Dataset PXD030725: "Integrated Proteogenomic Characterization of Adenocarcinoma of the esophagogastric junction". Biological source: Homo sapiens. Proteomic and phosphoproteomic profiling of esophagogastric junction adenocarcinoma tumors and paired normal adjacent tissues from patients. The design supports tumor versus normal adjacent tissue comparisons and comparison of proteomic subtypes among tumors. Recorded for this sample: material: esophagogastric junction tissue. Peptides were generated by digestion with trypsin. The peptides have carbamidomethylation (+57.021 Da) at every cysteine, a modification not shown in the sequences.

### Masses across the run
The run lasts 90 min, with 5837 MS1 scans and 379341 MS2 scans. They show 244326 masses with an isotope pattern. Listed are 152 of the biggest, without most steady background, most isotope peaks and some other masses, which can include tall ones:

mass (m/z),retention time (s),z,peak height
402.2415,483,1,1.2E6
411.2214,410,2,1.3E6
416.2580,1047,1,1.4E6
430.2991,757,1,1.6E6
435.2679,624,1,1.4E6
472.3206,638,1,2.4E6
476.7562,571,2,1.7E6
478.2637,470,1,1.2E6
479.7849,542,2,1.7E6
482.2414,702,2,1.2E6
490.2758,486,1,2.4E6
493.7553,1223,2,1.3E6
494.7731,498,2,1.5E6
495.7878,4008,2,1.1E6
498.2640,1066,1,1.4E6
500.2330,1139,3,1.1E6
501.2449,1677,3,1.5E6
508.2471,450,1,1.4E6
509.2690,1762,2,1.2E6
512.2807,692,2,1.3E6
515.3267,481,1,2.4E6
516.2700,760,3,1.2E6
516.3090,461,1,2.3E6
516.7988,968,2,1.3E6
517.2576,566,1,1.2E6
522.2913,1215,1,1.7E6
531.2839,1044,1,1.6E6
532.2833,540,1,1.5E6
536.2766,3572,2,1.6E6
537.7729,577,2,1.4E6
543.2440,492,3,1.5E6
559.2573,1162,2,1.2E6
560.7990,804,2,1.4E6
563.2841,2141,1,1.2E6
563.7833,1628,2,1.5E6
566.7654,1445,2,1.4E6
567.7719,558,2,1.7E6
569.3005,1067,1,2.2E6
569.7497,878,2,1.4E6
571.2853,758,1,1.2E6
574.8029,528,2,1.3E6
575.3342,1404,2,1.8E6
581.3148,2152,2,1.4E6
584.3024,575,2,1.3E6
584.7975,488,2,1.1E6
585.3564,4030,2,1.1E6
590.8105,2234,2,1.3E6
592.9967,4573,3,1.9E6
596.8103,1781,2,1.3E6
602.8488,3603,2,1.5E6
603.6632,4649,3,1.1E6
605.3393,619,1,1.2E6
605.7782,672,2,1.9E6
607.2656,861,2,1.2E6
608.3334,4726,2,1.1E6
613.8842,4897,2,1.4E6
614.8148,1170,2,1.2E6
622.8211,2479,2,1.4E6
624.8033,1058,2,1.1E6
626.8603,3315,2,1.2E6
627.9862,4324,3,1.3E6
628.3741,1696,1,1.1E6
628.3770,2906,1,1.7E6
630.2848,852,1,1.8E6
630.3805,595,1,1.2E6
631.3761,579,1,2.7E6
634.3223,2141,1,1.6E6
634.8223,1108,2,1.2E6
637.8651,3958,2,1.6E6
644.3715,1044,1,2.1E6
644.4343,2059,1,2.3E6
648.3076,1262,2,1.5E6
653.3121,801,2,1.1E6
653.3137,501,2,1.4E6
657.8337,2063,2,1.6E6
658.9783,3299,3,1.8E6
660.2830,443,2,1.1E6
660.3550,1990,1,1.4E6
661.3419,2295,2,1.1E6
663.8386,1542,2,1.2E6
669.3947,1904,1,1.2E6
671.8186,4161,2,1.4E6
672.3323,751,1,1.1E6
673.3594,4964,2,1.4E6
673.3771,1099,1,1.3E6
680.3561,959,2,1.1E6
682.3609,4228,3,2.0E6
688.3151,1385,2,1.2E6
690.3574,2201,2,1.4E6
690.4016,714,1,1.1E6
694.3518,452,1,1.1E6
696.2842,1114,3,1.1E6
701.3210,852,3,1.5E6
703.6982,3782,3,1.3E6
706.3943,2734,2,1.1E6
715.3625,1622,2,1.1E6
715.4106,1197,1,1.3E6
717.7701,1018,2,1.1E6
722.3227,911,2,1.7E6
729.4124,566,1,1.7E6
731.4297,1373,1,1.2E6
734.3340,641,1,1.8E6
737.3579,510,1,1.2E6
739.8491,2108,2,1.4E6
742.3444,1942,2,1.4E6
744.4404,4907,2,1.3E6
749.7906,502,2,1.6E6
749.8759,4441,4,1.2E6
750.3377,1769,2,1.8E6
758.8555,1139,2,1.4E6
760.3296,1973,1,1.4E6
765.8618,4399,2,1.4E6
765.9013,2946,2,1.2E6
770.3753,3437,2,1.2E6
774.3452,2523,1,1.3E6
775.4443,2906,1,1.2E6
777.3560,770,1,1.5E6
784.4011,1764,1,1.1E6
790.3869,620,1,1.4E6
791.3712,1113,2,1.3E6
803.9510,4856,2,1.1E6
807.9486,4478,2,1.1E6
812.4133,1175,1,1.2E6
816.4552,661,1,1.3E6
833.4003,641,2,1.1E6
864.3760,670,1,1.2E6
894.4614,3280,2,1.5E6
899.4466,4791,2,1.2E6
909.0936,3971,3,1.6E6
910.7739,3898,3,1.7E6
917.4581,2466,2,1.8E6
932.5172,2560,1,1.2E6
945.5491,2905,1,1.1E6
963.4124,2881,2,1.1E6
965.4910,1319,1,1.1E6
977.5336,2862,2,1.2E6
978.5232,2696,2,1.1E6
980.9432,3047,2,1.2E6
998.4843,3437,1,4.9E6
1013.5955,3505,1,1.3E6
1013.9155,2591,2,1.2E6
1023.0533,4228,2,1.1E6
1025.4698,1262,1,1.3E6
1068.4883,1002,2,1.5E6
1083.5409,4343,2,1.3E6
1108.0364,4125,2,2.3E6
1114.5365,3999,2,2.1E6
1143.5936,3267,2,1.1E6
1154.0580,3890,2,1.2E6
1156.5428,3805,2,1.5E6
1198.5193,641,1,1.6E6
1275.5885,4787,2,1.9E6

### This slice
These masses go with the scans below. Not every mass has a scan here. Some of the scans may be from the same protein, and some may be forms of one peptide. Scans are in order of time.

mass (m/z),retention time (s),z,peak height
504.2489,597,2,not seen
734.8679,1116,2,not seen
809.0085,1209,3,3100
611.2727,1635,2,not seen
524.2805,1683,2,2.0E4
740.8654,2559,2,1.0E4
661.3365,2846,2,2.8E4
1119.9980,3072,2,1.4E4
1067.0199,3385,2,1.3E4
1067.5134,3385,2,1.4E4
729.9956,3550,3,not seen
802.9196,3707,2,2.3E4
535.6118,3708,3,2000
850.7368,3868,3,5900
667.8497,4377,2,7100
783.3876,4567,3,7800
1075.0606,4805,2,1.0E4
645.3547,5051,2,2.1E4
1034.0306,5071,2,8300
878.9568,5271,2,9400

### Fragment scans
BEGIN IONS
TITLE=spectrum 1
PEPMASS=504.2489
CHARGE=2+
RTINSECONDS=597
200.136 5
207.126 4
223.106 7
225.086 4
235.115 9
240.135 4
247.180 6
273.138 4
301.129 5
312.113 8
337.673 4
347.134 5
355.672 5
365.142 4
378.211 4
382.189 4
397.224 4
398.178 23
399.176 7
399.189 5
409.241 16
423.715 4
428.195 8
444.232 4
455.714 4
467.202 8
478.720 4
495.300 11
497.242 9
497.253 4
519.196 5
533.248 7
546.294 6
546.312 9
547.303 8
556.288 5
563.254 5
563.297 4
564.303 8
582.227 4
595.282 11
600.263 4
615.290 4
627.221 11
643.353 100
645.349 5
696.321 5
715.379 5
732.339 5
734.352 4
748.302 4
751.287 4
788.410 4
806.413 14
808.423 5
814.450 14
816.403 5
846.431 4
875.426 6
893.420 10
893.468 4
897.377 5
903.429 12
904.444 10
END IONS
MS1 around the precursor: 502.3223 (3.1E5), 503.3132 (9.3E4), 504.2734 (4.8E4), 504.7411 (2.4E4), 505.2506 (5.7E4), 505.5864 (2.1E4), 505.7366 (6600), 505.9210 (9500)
What each peak is: y3 409.241 | y4 546.294 | y5 643.353 | y6 806.413 | b3 365.142 | y7-H2O 875.426 | b3-H2O 347.134 | b5-NH3 582.227 | int YPH 398.178
Leading candidate: NSYPHYVK, near certain

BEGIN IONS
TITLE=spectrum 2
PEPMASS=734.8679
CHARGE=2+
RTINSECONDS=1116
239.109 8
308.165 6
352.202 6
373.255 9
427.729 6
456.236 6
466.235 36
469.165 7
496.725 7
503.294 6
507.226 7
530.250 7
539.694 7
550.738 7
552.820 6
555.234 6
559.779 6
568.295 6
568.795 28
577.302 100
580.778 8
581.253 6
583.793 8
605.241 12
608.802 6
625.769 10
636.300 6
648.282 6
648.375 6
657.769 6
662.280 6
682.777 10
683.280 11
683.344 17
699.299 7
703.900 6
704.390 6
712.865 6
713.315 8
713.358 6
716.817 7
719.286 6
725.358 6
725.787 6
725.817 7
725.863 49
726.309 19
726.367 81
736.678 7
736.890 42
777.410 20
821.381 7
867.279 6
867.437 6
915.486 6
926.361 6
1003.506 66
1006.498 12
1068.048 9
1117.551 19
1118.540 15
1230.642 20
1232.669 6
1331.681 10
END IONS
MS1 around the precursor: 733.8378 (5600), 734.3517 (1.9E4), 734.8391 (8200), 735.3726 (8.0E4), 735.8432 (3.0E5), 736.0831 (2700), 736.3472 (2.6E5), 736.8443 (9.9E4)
What each peak is: y3 373.255 | y6 648.375 | y7 777.410 | y9 1003.506 | y10 1117.551 | y11 1230.642 | y12 1331.681 | b2 239.109 | b3 352.202 | b4 466.235 | b7 821.381 | b9-NH3++ 496.725 | prec-H2O++ 725.863 | prec-NH3++ 726.367
Leading candidate: HTLNPEETSSVVR, near certain

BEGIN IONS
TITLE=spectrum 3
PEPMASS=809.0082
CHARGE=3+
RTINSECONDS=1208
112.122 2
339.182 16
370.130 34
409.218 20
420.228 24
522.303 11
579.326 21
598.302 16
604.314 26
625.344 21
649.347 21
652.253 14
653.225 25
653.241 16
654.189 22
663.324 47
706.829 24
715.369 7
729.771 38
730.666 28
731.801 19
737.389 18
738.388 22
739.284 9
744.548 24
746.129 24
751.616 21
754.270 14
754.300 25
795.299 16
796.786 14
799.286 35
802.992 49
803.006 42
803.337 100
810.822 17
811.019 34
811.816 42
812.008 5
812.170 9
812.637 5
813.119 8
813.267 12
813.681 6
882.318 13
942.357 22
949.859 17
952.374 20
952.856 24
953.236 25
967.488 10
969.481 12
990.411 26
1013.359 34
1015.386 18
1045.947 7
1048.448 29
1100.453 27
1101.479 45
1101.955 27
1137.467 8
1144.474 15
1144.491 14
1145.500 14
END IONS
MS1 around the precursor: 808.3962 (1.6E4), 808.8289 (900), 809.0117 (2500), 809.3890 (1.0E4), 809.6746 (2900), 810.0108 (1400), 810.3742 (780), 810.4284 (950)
What each peak is: y7 882.318 | y8 1013.359 | y12++ 729.771 | y17++ 952.374 | y21++ 1144.491 | b4 409.218 | b5 522.303 | b6 579.326 | b8 737.389 | b10 967.488 | b13++ 663.324 | b14++ 706.829 | prec-H2O+++ 803.006 | prec-NH3+++ 803.337
Leading candidate: HSLALGSATEDKDSMETDDCSR, very likely

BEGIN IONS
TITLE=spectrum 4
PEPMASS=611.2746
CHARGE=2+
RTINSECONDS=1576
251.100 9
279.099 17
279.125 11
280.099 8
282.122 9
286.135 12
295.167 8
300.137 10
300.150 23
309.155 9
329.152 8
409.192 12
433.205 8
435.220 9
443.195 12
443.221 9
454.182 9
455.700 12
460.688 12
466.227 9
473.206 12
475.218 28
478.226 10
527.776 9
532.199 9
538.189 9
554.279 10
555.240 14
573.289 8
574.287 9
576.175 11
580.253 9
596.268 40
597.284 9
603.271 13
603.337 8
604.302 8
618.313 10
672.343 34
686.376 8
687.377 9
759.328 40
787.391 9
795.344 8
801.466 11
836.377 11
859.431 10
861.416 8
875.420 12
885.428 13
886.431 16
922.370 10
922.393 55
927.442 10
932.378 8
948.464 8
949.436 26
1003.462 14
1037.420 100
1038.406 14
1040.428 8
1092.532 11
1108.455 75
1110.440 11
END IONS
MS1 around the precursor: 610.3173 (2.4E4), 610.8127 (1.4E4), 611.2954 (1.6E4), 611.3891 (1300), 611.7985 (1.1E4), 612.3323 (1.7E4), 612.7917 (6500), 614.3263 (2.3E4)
What each peak is: y3 433.205 | y4 596.268 | y5 759.328 | y6 922.393 | y7 1037.420 | y8 1108.455 | b3 300.150
Leading candidate: IADYYYEER, near certain

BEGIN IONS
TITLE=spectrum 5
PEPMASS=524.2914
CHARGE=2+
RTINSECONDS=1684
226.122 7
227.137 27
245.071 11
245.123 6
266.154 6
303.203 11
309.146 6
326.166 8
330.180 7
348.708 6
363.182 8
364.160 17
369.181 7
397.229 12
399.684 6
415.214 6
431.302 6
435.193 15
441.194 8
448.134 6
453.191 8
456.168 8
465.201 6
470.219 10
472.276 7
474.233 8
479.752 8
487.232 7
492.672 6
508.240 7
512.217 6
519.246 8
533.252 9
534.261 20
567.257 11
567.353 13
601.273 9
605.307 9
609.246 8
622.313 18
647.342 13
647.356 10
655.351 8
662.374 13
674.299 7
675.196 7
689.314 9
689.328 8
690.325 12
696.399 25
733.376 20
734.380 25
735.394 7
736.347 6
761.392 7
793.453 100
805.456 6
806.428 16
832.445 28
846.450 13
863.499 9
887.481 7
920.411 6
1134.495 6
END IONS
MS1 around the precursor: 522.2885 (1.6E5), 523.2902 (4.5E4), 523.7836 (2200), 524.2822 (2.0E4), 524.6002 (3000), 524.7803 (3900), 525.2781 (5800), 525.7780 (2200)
What each peak is: nothing assigned
Leading candidate: unidentified

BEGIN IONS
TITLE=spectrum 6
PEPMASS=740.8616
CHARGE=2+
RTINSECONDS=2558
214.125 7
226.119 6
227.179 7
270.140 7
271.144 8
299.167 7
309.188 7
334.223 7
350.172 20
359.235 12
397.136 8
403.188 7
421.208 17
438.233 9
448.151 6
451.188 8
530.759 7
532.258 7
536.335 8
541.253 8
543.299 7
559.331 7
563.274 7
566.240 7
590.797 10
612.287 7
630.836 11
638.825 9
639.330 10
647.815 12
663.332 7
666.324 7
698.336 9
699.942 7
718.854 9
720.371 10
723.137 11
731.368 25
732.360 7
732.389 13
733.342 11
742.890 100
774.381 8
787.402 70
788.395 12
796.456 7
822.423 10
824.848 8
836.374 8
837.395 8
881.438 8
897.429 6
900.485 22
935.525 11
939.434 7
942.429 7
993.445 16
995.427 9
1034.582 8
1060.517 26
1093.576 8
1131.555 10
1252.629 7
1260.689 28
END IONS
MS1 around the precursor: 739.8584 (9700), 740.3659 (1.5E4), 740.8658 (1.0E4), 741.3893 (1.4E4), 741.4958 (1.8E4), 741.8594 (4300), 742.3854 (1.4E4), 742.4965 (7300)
What each peak is: y3 359.235 | y8 787.402 | y9 900.485 | y10 1060.517 | y10++ 530.759 | y11 1131.555 | y12++ 647.815 | b3 350.172 | b4 421.208 | b7-H2O 733.342 | prec-NH3++ 732.360
Leading candidate: SVYACLGNDAAAIR, very likely

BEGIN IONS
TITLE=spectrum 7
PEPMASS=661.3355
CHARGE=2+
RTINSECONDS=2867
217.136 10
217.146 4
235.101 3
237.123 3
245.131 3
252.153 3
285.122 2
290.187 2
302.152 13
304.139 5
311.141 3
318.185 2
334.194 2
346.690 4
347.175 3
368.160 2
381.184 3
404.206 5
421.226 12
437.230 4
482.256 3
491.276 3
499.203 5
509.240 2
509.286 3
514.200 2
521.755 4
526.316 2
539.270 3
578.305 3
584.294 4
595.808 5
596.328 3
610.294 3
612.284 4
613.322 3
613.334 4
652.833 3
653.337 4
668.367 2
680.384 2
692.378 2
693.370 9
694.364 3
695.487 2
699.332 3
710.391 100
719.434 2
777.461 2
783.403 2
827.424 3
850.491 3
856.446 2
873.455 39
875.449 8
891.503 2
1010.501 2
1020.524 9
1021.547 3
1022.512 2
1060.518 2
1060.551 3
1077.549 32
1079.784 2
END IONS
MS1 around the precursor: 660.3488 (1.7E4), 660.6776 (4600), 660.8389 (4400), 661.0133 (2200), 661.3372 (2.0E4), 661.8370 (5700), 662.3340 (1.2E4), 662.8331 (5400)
What each peak is: y4 526.316 | y5 613.334 | y6 710.391 | y7 873.455 | y7++ 437.230 | y8 1020.524 | y9 1077.549 | y9++ 539.270 | y10++ 595.808 | b2 245.131 | b3 302.152 | b5 612.284 | b9 1010.501 | y4-NH3 509.286 | y6-H2O 692.378 | y6-NH3 693.370 | y6-H2O++ 346.690 | y9-NH3 1060.518 | a2 217.136 | prec-NH3++ 652.833 | int GFY 368.160 | prec-NH3++ iso1 653.337
Leading candidate: MLGFYPSITHR, near certain

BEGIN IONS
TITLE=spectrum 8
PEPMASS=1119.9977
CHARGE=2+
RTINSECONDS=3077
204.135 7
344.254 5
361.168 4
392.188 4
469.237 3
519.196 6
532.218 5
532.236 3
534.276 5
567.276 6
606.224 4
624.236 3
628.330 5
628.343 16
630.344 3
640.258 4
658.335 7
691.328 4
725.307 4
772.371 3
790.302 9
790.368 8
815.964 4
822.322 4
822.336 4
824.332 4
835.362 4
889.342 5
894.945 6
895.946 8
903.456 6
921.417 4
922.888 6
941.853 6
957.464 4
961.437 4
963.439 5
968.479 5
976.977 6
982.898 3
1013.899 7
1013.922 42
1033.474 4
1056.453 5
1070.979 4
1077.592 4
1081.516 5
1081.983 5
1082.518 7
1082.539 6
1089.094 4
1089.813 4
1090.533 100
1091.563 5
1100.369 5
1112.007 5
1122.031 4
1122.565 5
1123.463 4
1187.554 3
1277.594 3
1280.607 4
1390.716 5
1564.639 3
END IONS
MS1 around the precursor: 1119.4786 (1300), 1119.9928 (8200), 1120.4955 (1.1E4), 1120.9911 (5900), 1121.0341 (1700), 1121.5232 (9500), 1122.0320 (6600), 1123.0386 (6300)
What each peak is: y2 204.135 | y10 1033.474 | y15 1564.639 | y19++ 1013.922 | b8 963.439
Leading candidate: VIPSFMCQAGDFTNHN[+0.9840]GTGGK, long shot / VIPSFMCQAGDFTN[+0.9840]HNGTGGK, long shot
Localization is not certain.

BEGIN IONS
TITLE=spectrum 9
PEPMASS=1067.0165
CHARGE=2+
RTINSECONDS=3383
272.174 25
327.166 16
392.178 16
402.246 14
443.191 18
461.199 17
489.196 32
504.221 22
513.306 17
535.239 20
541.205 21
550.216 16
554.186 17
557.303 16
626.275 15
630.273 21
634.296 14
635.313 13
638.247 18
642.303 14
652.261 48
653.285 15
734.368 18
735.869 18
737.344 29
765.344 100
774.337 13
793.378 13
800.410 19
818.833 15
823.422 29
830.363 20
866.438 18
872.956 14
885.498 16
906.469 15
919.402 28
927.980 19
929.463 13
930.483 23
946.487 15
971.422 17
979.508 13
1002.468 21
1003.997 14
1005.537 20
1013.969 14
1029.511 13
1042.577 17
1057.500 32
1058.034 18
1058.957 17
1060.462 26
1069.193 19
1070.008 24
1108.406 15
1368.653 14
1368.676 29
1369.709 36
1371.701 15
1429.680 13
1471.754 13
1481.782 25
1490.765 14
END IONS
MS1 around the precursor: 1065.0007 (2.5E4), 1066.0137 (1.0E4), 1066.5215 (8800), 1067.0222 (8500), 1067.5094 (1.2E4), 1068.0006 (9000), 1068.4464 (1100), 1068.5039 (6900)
What each peak is: y3 402.246 | y8 929.463 | y9 1042.577 | y12 1368.676 | y13 1481.782 | b4 489.196 | b5 652.261 | b6 765.344 | y16-H2O++ 927.980 | int EVY 392.178
Leading candidate: MEEVYLPDNINEGQVQVR, very likely

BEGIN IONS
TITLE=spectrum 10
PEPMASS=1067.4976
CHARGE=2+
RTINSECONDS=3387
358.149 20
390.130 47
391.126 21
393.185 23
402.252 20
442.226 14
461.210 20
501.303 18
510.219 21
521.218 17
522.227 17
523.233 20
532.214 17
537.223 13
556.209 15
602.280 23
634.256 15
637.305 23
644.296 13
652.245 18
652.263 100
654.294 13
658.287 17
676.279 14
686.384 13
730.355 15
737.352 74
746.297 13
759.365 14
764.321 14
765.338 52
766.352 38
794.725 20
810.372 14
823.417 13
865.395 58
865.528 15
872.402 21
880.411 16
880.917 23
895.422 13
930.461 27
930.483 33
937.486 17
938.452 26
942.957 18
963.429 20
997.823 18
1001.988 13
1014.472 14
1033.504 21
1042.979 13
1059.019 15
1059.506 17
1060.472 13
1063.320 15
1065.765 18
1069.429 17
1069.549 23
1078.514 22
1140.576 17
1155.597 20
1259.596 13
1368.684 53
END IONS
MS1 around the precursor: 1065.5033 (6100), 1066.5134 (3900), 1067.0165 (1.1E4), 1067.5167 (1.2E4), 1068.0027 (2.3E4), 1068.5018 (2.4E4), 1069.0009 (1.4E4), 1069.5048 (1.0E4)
What each peak is: y3 402.252 | y6 686.384 | y8 930.461 | y14++ 823.417 | y16++ 937.486 | y17++ 1001.988 | b3 390.130 | b5 652.263 | b6 765.338 | y10-NH3 1140.576 | b5-H2O 634.256 | a6 737.352
Leading candidate: MEEVYLPDNIN[+0.9840]EGQVQVR, long shot / MEEVYLPDNINEGQVQVR as its M+1 isotope, long shot

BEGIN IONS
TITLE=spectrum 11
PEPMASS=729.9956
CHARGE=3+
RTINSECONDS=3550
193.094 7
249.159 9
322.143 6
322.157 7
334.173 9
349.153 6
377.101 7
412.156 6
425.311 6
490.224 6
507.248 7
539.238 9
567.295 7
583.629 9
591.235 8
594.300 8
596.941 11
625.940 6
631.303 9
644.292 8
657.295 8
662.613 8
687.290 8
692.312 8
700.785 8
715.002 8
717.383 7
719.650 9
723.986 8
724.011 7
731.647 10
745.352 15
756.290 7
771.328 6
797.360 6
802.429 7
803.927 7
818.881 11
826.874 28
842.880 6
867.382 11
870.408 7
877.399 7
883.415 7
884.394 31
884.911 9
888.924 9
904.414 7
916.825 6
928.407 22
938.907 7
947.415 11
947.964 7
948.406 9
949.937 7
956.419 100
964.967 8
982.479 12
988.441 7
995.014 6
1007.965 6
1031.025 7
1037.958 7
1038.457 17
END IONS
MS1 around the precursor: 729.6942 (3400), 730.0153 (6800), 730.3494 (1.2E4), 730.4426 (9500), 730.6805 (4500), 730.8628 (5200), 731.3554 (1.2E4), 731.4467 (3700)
What each peak is: y4 539.238 | y12++ 745.352 | y13++ 826.874 | y14++ 884.394 | y16++ 956.419 | y17++ 1037.958 | b3 334.173 | y16-H2O++ 947.415 | b8-H2O 867.382 | a2 249.159 | prec-H2O+++ 723.986 | y17++ iso1 1038.457
Leading candidate: LYGSDYSVYTHSYLCFGR, very likely

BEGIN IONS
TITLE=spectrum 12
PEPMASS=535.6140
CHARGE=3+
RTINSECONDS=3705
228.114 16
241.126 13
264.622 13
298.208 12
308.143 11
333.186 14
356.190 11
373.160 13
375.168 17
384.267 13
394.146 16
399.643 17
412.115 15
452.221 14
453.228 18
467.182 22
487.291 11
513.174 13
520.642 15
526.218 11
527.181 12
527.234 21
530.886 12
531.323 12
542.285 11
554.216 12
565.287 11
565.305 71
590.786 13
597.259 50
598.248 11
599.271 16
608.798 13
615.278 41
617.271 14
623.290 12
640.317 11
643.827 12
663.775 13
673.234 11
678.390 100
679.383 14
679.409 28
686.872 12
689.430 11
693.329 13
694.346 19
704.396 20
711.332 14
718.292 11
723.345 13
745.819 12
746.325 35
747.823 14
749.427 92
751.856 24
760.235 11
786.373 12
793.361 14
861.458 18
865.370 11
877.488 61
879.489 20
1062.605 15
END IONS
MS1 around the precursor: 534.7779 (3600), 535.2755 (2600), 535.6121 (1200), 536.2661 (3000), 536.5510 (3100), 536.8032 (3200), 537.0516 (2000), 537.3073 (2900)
What each peak is: y3 452.221 | y4 565.305 | y5 678.390 | y6 749.427 | y7 877.488 | b7 615.278 | b6-H2O 526.218 | b7-H2O 597.259 | b7-NH3 598.248 | b8-NH3 711.332
Leading candidate: ADANTAAIQAILYNR, very likely

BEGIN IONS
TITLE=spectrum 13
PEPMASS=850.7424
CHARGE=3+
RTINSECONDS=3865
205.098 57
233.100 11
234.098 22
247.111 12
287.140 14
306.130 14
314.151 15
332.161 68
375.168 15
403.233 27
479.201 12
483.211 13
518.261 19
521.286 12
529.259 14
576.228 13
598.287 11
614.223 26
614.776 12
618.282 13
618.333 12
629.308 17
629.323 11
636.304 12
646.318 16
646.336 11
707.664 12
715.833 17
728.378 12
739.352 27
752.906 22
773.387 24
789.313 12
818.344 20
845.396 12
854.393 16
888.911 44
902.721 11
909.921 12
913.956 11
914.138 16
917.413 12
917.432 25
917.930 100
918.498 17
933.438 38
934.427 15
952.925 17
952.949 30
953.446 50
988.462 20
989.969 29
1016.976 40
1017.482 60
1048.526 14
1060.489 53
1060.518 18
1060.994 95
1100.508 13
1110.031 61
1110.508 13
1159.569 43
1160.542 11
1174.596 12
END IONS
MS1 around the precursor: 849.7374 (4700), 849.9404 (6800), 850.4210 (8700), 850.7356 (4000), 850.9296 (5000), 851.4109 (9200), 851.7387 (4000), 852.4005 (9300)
What each peak is: y4 479.201 | y6 739.352 | y8 933.438 | y10 1174.596 | y15++ 773.387 | y17++ 888.911 | y18++ 917.432 | y19++ 952.949 | y20++ 988.462 | y21++ 1016.976 | y22++ 1060.489 | y23++ 1110.031 | y24++ 1159.569 | b2 233.100 | b3 332.161 | b5 518.261 | b7 646.318 | b3-H2O 314.151 | a2 205.098 | y19++ iso1 953.446 | y21++ iso1 1017.482 | y22++ iso1 1060.994
Leading candidate: TMVVSGAAGACGSVAGQIGHFLGCSR, near certain

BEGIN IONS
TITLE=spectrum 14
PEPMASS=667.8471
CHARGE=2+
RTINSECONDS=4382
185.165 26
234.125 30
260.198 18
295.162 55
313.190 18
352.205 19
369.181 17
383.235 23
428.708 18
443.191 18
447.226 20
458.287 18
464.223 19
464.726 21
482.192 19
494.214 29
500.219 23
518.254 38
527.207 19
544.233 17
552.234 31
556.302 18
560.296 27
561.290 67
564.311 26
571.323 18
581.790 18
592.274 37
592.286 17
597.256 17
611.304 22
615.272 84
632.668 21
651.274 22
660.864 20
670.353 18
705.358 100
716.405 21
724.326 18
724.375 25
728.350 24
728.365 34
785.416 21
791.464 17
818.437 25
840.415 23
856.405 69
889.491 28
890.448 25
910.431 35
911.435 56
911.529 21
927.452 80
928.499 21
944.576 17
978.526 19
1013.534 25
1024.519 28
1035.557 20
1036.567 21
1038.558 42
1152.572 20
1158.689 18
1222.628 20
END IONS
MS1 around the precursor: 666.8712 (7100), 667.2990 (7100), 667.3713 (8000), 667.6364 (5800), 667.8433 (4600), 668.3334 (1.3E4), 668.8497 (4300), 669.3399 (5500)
What each peak is: y2 295.162 | y7 791.464 | b6 544.233 | b7 615.272 | b8 728.365 | b9 856.405 | b10 927.452 | b6-NH3 527.207 | b7-H2O 597.256 | b10-NH3 910.431
Leading candidate: ADANTAAIQAILY, near certain

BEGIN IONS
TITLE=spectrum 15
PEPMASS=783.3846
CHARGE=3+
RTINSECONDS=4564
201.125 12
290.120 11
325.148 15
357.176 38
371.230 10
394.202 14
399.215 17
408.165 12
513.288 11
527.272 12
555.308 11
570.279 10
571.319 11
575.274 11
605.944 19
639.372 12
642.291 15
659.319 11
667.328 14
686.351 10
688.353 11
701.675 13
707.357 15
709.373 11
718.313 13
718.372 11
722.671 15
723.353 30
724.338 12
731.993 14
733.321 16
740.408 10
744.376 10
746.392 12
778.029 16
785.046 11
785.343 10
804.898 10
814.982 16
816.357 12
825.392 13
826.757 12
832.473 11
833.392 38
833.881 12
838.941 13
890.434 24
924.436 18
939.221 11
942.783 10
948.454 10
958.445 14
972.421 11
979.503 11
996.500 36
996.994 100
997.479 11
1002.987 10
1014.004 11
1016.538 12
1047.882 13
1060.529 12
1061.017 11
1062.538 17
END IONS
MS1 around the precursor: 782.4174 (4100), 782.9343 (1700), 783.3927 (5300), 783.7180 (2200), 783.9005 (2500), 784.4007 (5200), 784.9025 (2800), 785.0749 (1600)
What each peak is: y3 399.215 | y12++ 723.353 | y13++ 804.898 | y14++ 833.392 | y17++ 996.500 | y18++ 1060.529 | y18+++ 707.357 | b3 357.176 | b5 570.279 | b7 740.408 | b9 1016.538 | a2 201.125
Leading candidate: DIQVNLGYLCQACTSLLHSR, very likely

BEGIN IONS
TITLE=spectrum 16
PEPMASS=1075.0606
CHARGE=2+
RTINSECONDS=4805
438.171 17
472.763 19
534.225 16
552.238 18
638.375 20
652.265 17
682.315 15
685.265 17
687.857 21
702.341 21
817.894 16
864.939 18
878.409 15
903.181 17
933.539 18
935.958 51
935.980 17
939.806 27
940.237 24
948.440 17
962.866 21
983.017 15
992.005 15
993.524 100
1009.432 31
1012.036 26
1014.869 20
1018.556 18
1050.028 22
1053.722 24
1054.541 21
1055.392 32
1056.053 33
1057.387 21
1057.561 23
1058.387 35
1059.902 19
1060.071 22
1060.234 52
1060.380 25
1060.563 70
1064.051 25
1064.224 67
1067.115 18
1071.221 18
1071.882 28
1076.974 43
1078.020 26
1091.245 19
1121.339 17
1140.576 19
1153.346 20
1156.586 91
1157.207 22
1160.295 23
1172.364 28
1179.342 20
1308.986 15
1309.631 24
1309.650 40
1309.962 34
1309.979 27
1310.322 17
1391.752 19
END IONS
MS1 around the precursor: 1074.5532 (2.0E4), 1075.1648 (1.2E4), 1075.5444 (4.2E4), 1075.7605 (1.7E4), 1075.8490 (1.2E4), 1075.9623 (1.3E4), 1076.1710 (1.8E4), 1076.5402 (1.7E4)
What each peak is: y8 993.524 | b12 1156.586
Leading candidate: GQLGSTQSQGLVPCVMFVLK, toss-up

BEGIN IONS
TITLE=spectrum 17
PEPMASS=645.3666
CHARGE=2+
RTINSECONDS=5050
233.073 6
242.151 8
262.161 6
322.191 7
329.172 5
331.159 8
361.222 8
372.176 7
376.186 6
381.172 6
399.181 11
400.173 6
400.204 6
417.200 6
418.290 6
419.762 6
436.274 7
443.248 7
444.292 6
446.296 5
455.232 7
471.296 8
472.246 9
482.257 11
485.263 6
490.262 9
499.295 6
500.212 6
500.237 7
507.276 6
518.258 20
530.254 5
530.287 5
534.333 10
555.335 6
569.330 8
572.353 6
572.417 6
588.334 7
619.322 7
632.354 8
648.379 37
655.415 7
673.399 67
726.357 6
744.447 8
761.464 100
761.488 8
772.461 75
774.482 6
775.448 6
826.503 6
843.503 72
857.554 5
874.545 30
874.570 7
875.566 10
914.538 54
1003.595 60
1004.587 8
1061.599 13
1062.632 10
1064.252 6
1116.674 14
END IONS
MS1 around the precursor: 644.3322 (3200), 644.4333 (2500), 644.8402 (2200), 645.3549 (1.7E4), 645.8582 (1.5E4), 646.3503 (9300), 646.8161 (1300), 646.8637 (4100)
What each peak is: y4 444.292 | y5 572.353 | y6 673.399 | y7 772.461 | y8 843.503 | y9 914.538 | y10 1061.599 | b3 376.186 | b5 518.258 | a5 490.262 | int AAV 242.151
Leading candidate: DIFAAVTQVLGR, near certain

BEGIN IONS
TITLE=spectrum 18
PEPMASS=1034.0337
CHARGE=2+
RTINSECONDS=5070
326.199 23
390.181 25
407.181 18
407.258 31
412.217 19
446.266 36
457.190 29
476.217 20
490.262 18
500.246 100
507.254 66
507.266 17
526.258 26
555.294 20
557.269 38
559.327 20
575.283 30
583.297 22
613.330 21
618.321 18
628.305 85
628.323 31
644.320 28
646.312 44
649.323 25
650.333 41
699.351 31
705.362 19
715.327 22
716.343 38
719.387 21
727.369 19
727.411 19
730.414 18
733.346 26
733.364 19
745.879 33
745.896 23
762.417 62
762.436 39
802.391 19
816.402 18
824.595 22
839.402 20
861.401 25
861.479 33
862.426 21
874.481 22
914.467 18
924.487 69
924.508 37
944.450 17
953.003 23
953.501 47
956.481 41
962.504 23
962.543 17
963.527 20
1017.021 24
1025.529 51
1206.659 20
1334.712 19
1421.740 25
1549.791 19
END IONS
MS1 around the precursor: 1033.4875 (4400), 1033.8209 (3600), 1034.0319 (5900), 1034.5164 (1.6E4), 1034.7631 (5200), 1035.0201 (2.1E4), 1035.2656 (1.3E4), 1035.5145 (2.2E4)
What each peak is: y4 507.254 | y6 649.323 | y7 762.417 | y8 861.479 | y9 962.543 | y11 1206.659 | y13 1334.712 | y14 1421.740 | y16 1549.791 | b6 575.283 | b7 646.312 | b8 733.346 | b10 861.401 | y3-H2O 390.181 | b5-H2O 500.246 | b6-H2O 557.269 | b7-H2O 628.305 | b8-H2O 715.327 | b11-H2O 956.481 | a7 618.321 | prec-NH3++ 1025.529
Leading candidate: YGPSLGASGAIMTVLAAVCTK, near certain

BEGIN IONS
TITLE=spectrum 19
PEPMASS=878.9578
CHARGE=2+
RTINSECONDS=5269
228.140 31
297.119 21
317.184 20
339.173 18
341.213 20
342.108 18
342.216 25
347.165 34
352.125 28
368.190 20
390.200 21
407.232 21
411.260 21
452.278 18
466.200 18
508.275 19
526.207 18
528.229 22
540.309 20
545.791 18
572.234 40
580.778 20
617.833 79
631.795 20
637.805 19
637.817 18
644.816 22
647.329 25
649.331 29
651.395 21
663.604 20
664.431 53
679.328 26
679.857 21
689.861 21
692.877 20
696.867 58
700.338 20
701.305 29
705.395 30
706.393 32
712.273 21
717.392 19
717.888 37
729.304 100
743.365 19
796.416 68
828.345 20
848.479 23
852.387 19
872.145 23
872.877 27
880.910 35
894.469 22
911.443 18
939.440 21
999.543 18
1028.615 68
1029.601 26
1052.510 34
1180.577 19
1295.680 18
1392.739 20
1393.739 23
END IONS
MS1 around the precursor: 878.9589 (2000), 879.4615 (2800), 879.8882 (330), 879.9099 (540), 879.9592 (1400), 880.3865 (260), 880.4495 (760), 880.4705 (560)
What each peak is: y6 705.395 | y9 1028.615 | b7 729.304 | b9 939.440 | b10 1052.510 | b11 1180.577 | b13 1392.739 | b7-NH3 712.273 | a7 701.305 | a9 911.443 | b13 iso1 1393.739
Leading candidate: ASPESQEPLIQLVQAF, likely

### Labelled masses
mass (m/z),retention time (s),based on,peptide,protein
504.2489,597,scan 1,NSYPHYVK,MT-ND5
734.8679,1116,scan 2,HTLNPEETSSVVR,NUP188
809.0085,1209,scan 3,HSLALGSATEDKDSMETDDCSR,NUP188
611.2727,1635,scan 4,IADYYYEER,NUP188
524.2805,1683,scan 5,not assigned,-
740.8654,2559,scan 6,SVYACLGNDAAAIR,NUP188
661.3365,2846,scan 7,MLGFYPSITHR,MT-ND5
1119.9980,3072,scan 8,VIPSFMCQAGDFTNHN[+0.9840]GTGGK (only a guess),"PPIF, if the peptide is right"
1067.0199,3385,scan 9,MEEVYLPDNINEGQVQVR,PTGR2
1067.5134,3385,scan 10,MEEVYLPDNIN[+0.9840]EGQVQVR (only a guess),"PTGR2, if the peptide is right"
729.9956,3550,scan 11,LYGSDYSVYTHSYLCFGR,ENTPD8
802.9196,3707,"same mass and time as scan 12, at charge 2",ADANTAAIQAILYNR,MT-ND5
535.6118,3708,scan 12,ADANTAAIQAILYNR,MT-ND5
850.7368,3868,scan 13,TMVVSGAAGACGSVAGQIGHFLGCSR,PTGR2
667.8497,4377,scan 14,ADANTAAIQAILY,MT-ND5
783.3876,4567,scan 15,DIQVNLGYLCQACTSLLHSR,NUP188
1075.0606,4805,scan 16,GQLGSTQSQGLVPCVMFVLK (uncertain),"NUP188, if the peptide is right"
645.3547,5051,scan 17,DIFAAVTQVLGR,ENTPD8
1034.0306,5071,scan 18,YGPSLGASGAIMTVLAAVCTK,PARL
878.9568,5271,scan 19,ASPESQEPLIQLVQAF (uncertain),"NUP188, if the peptide is right"

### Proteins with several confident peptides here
- Scans 1, 7, 12 and 14: 4 peptides of NADH-ubiquinone oxidoreductase chain 5 (MT-ND5, P03915). These scans cover residues 30-37, 162-176 and 525-535 of its 603 residues.
- Scans 2, 3, 4, 6 and 15: 5 peptides of Nucleoporin NUP188 (NUP188, Q5SRE5). These scans cover residues 125-133, 331-343, 885-898, 1251-1272 and 1476-1495 of its 1749 residues. Scans 16 and 19 may belong here too.
- Scans 9 and 13: 2 peptides of Prostaglandin reductase 2 (PTGR2, Q8N8N7). These scans cover residues 25-42 and 157-182 of its 351 residues. Scan 10 may belong here too.
- Scans 11 and 17: 2 peptides of Ectonucleoside triphosphate diphosphohydrolase 8 (ENTPD8, Q5MY95). These scans cover residues 141-152 and 232-249 of its 495 residues.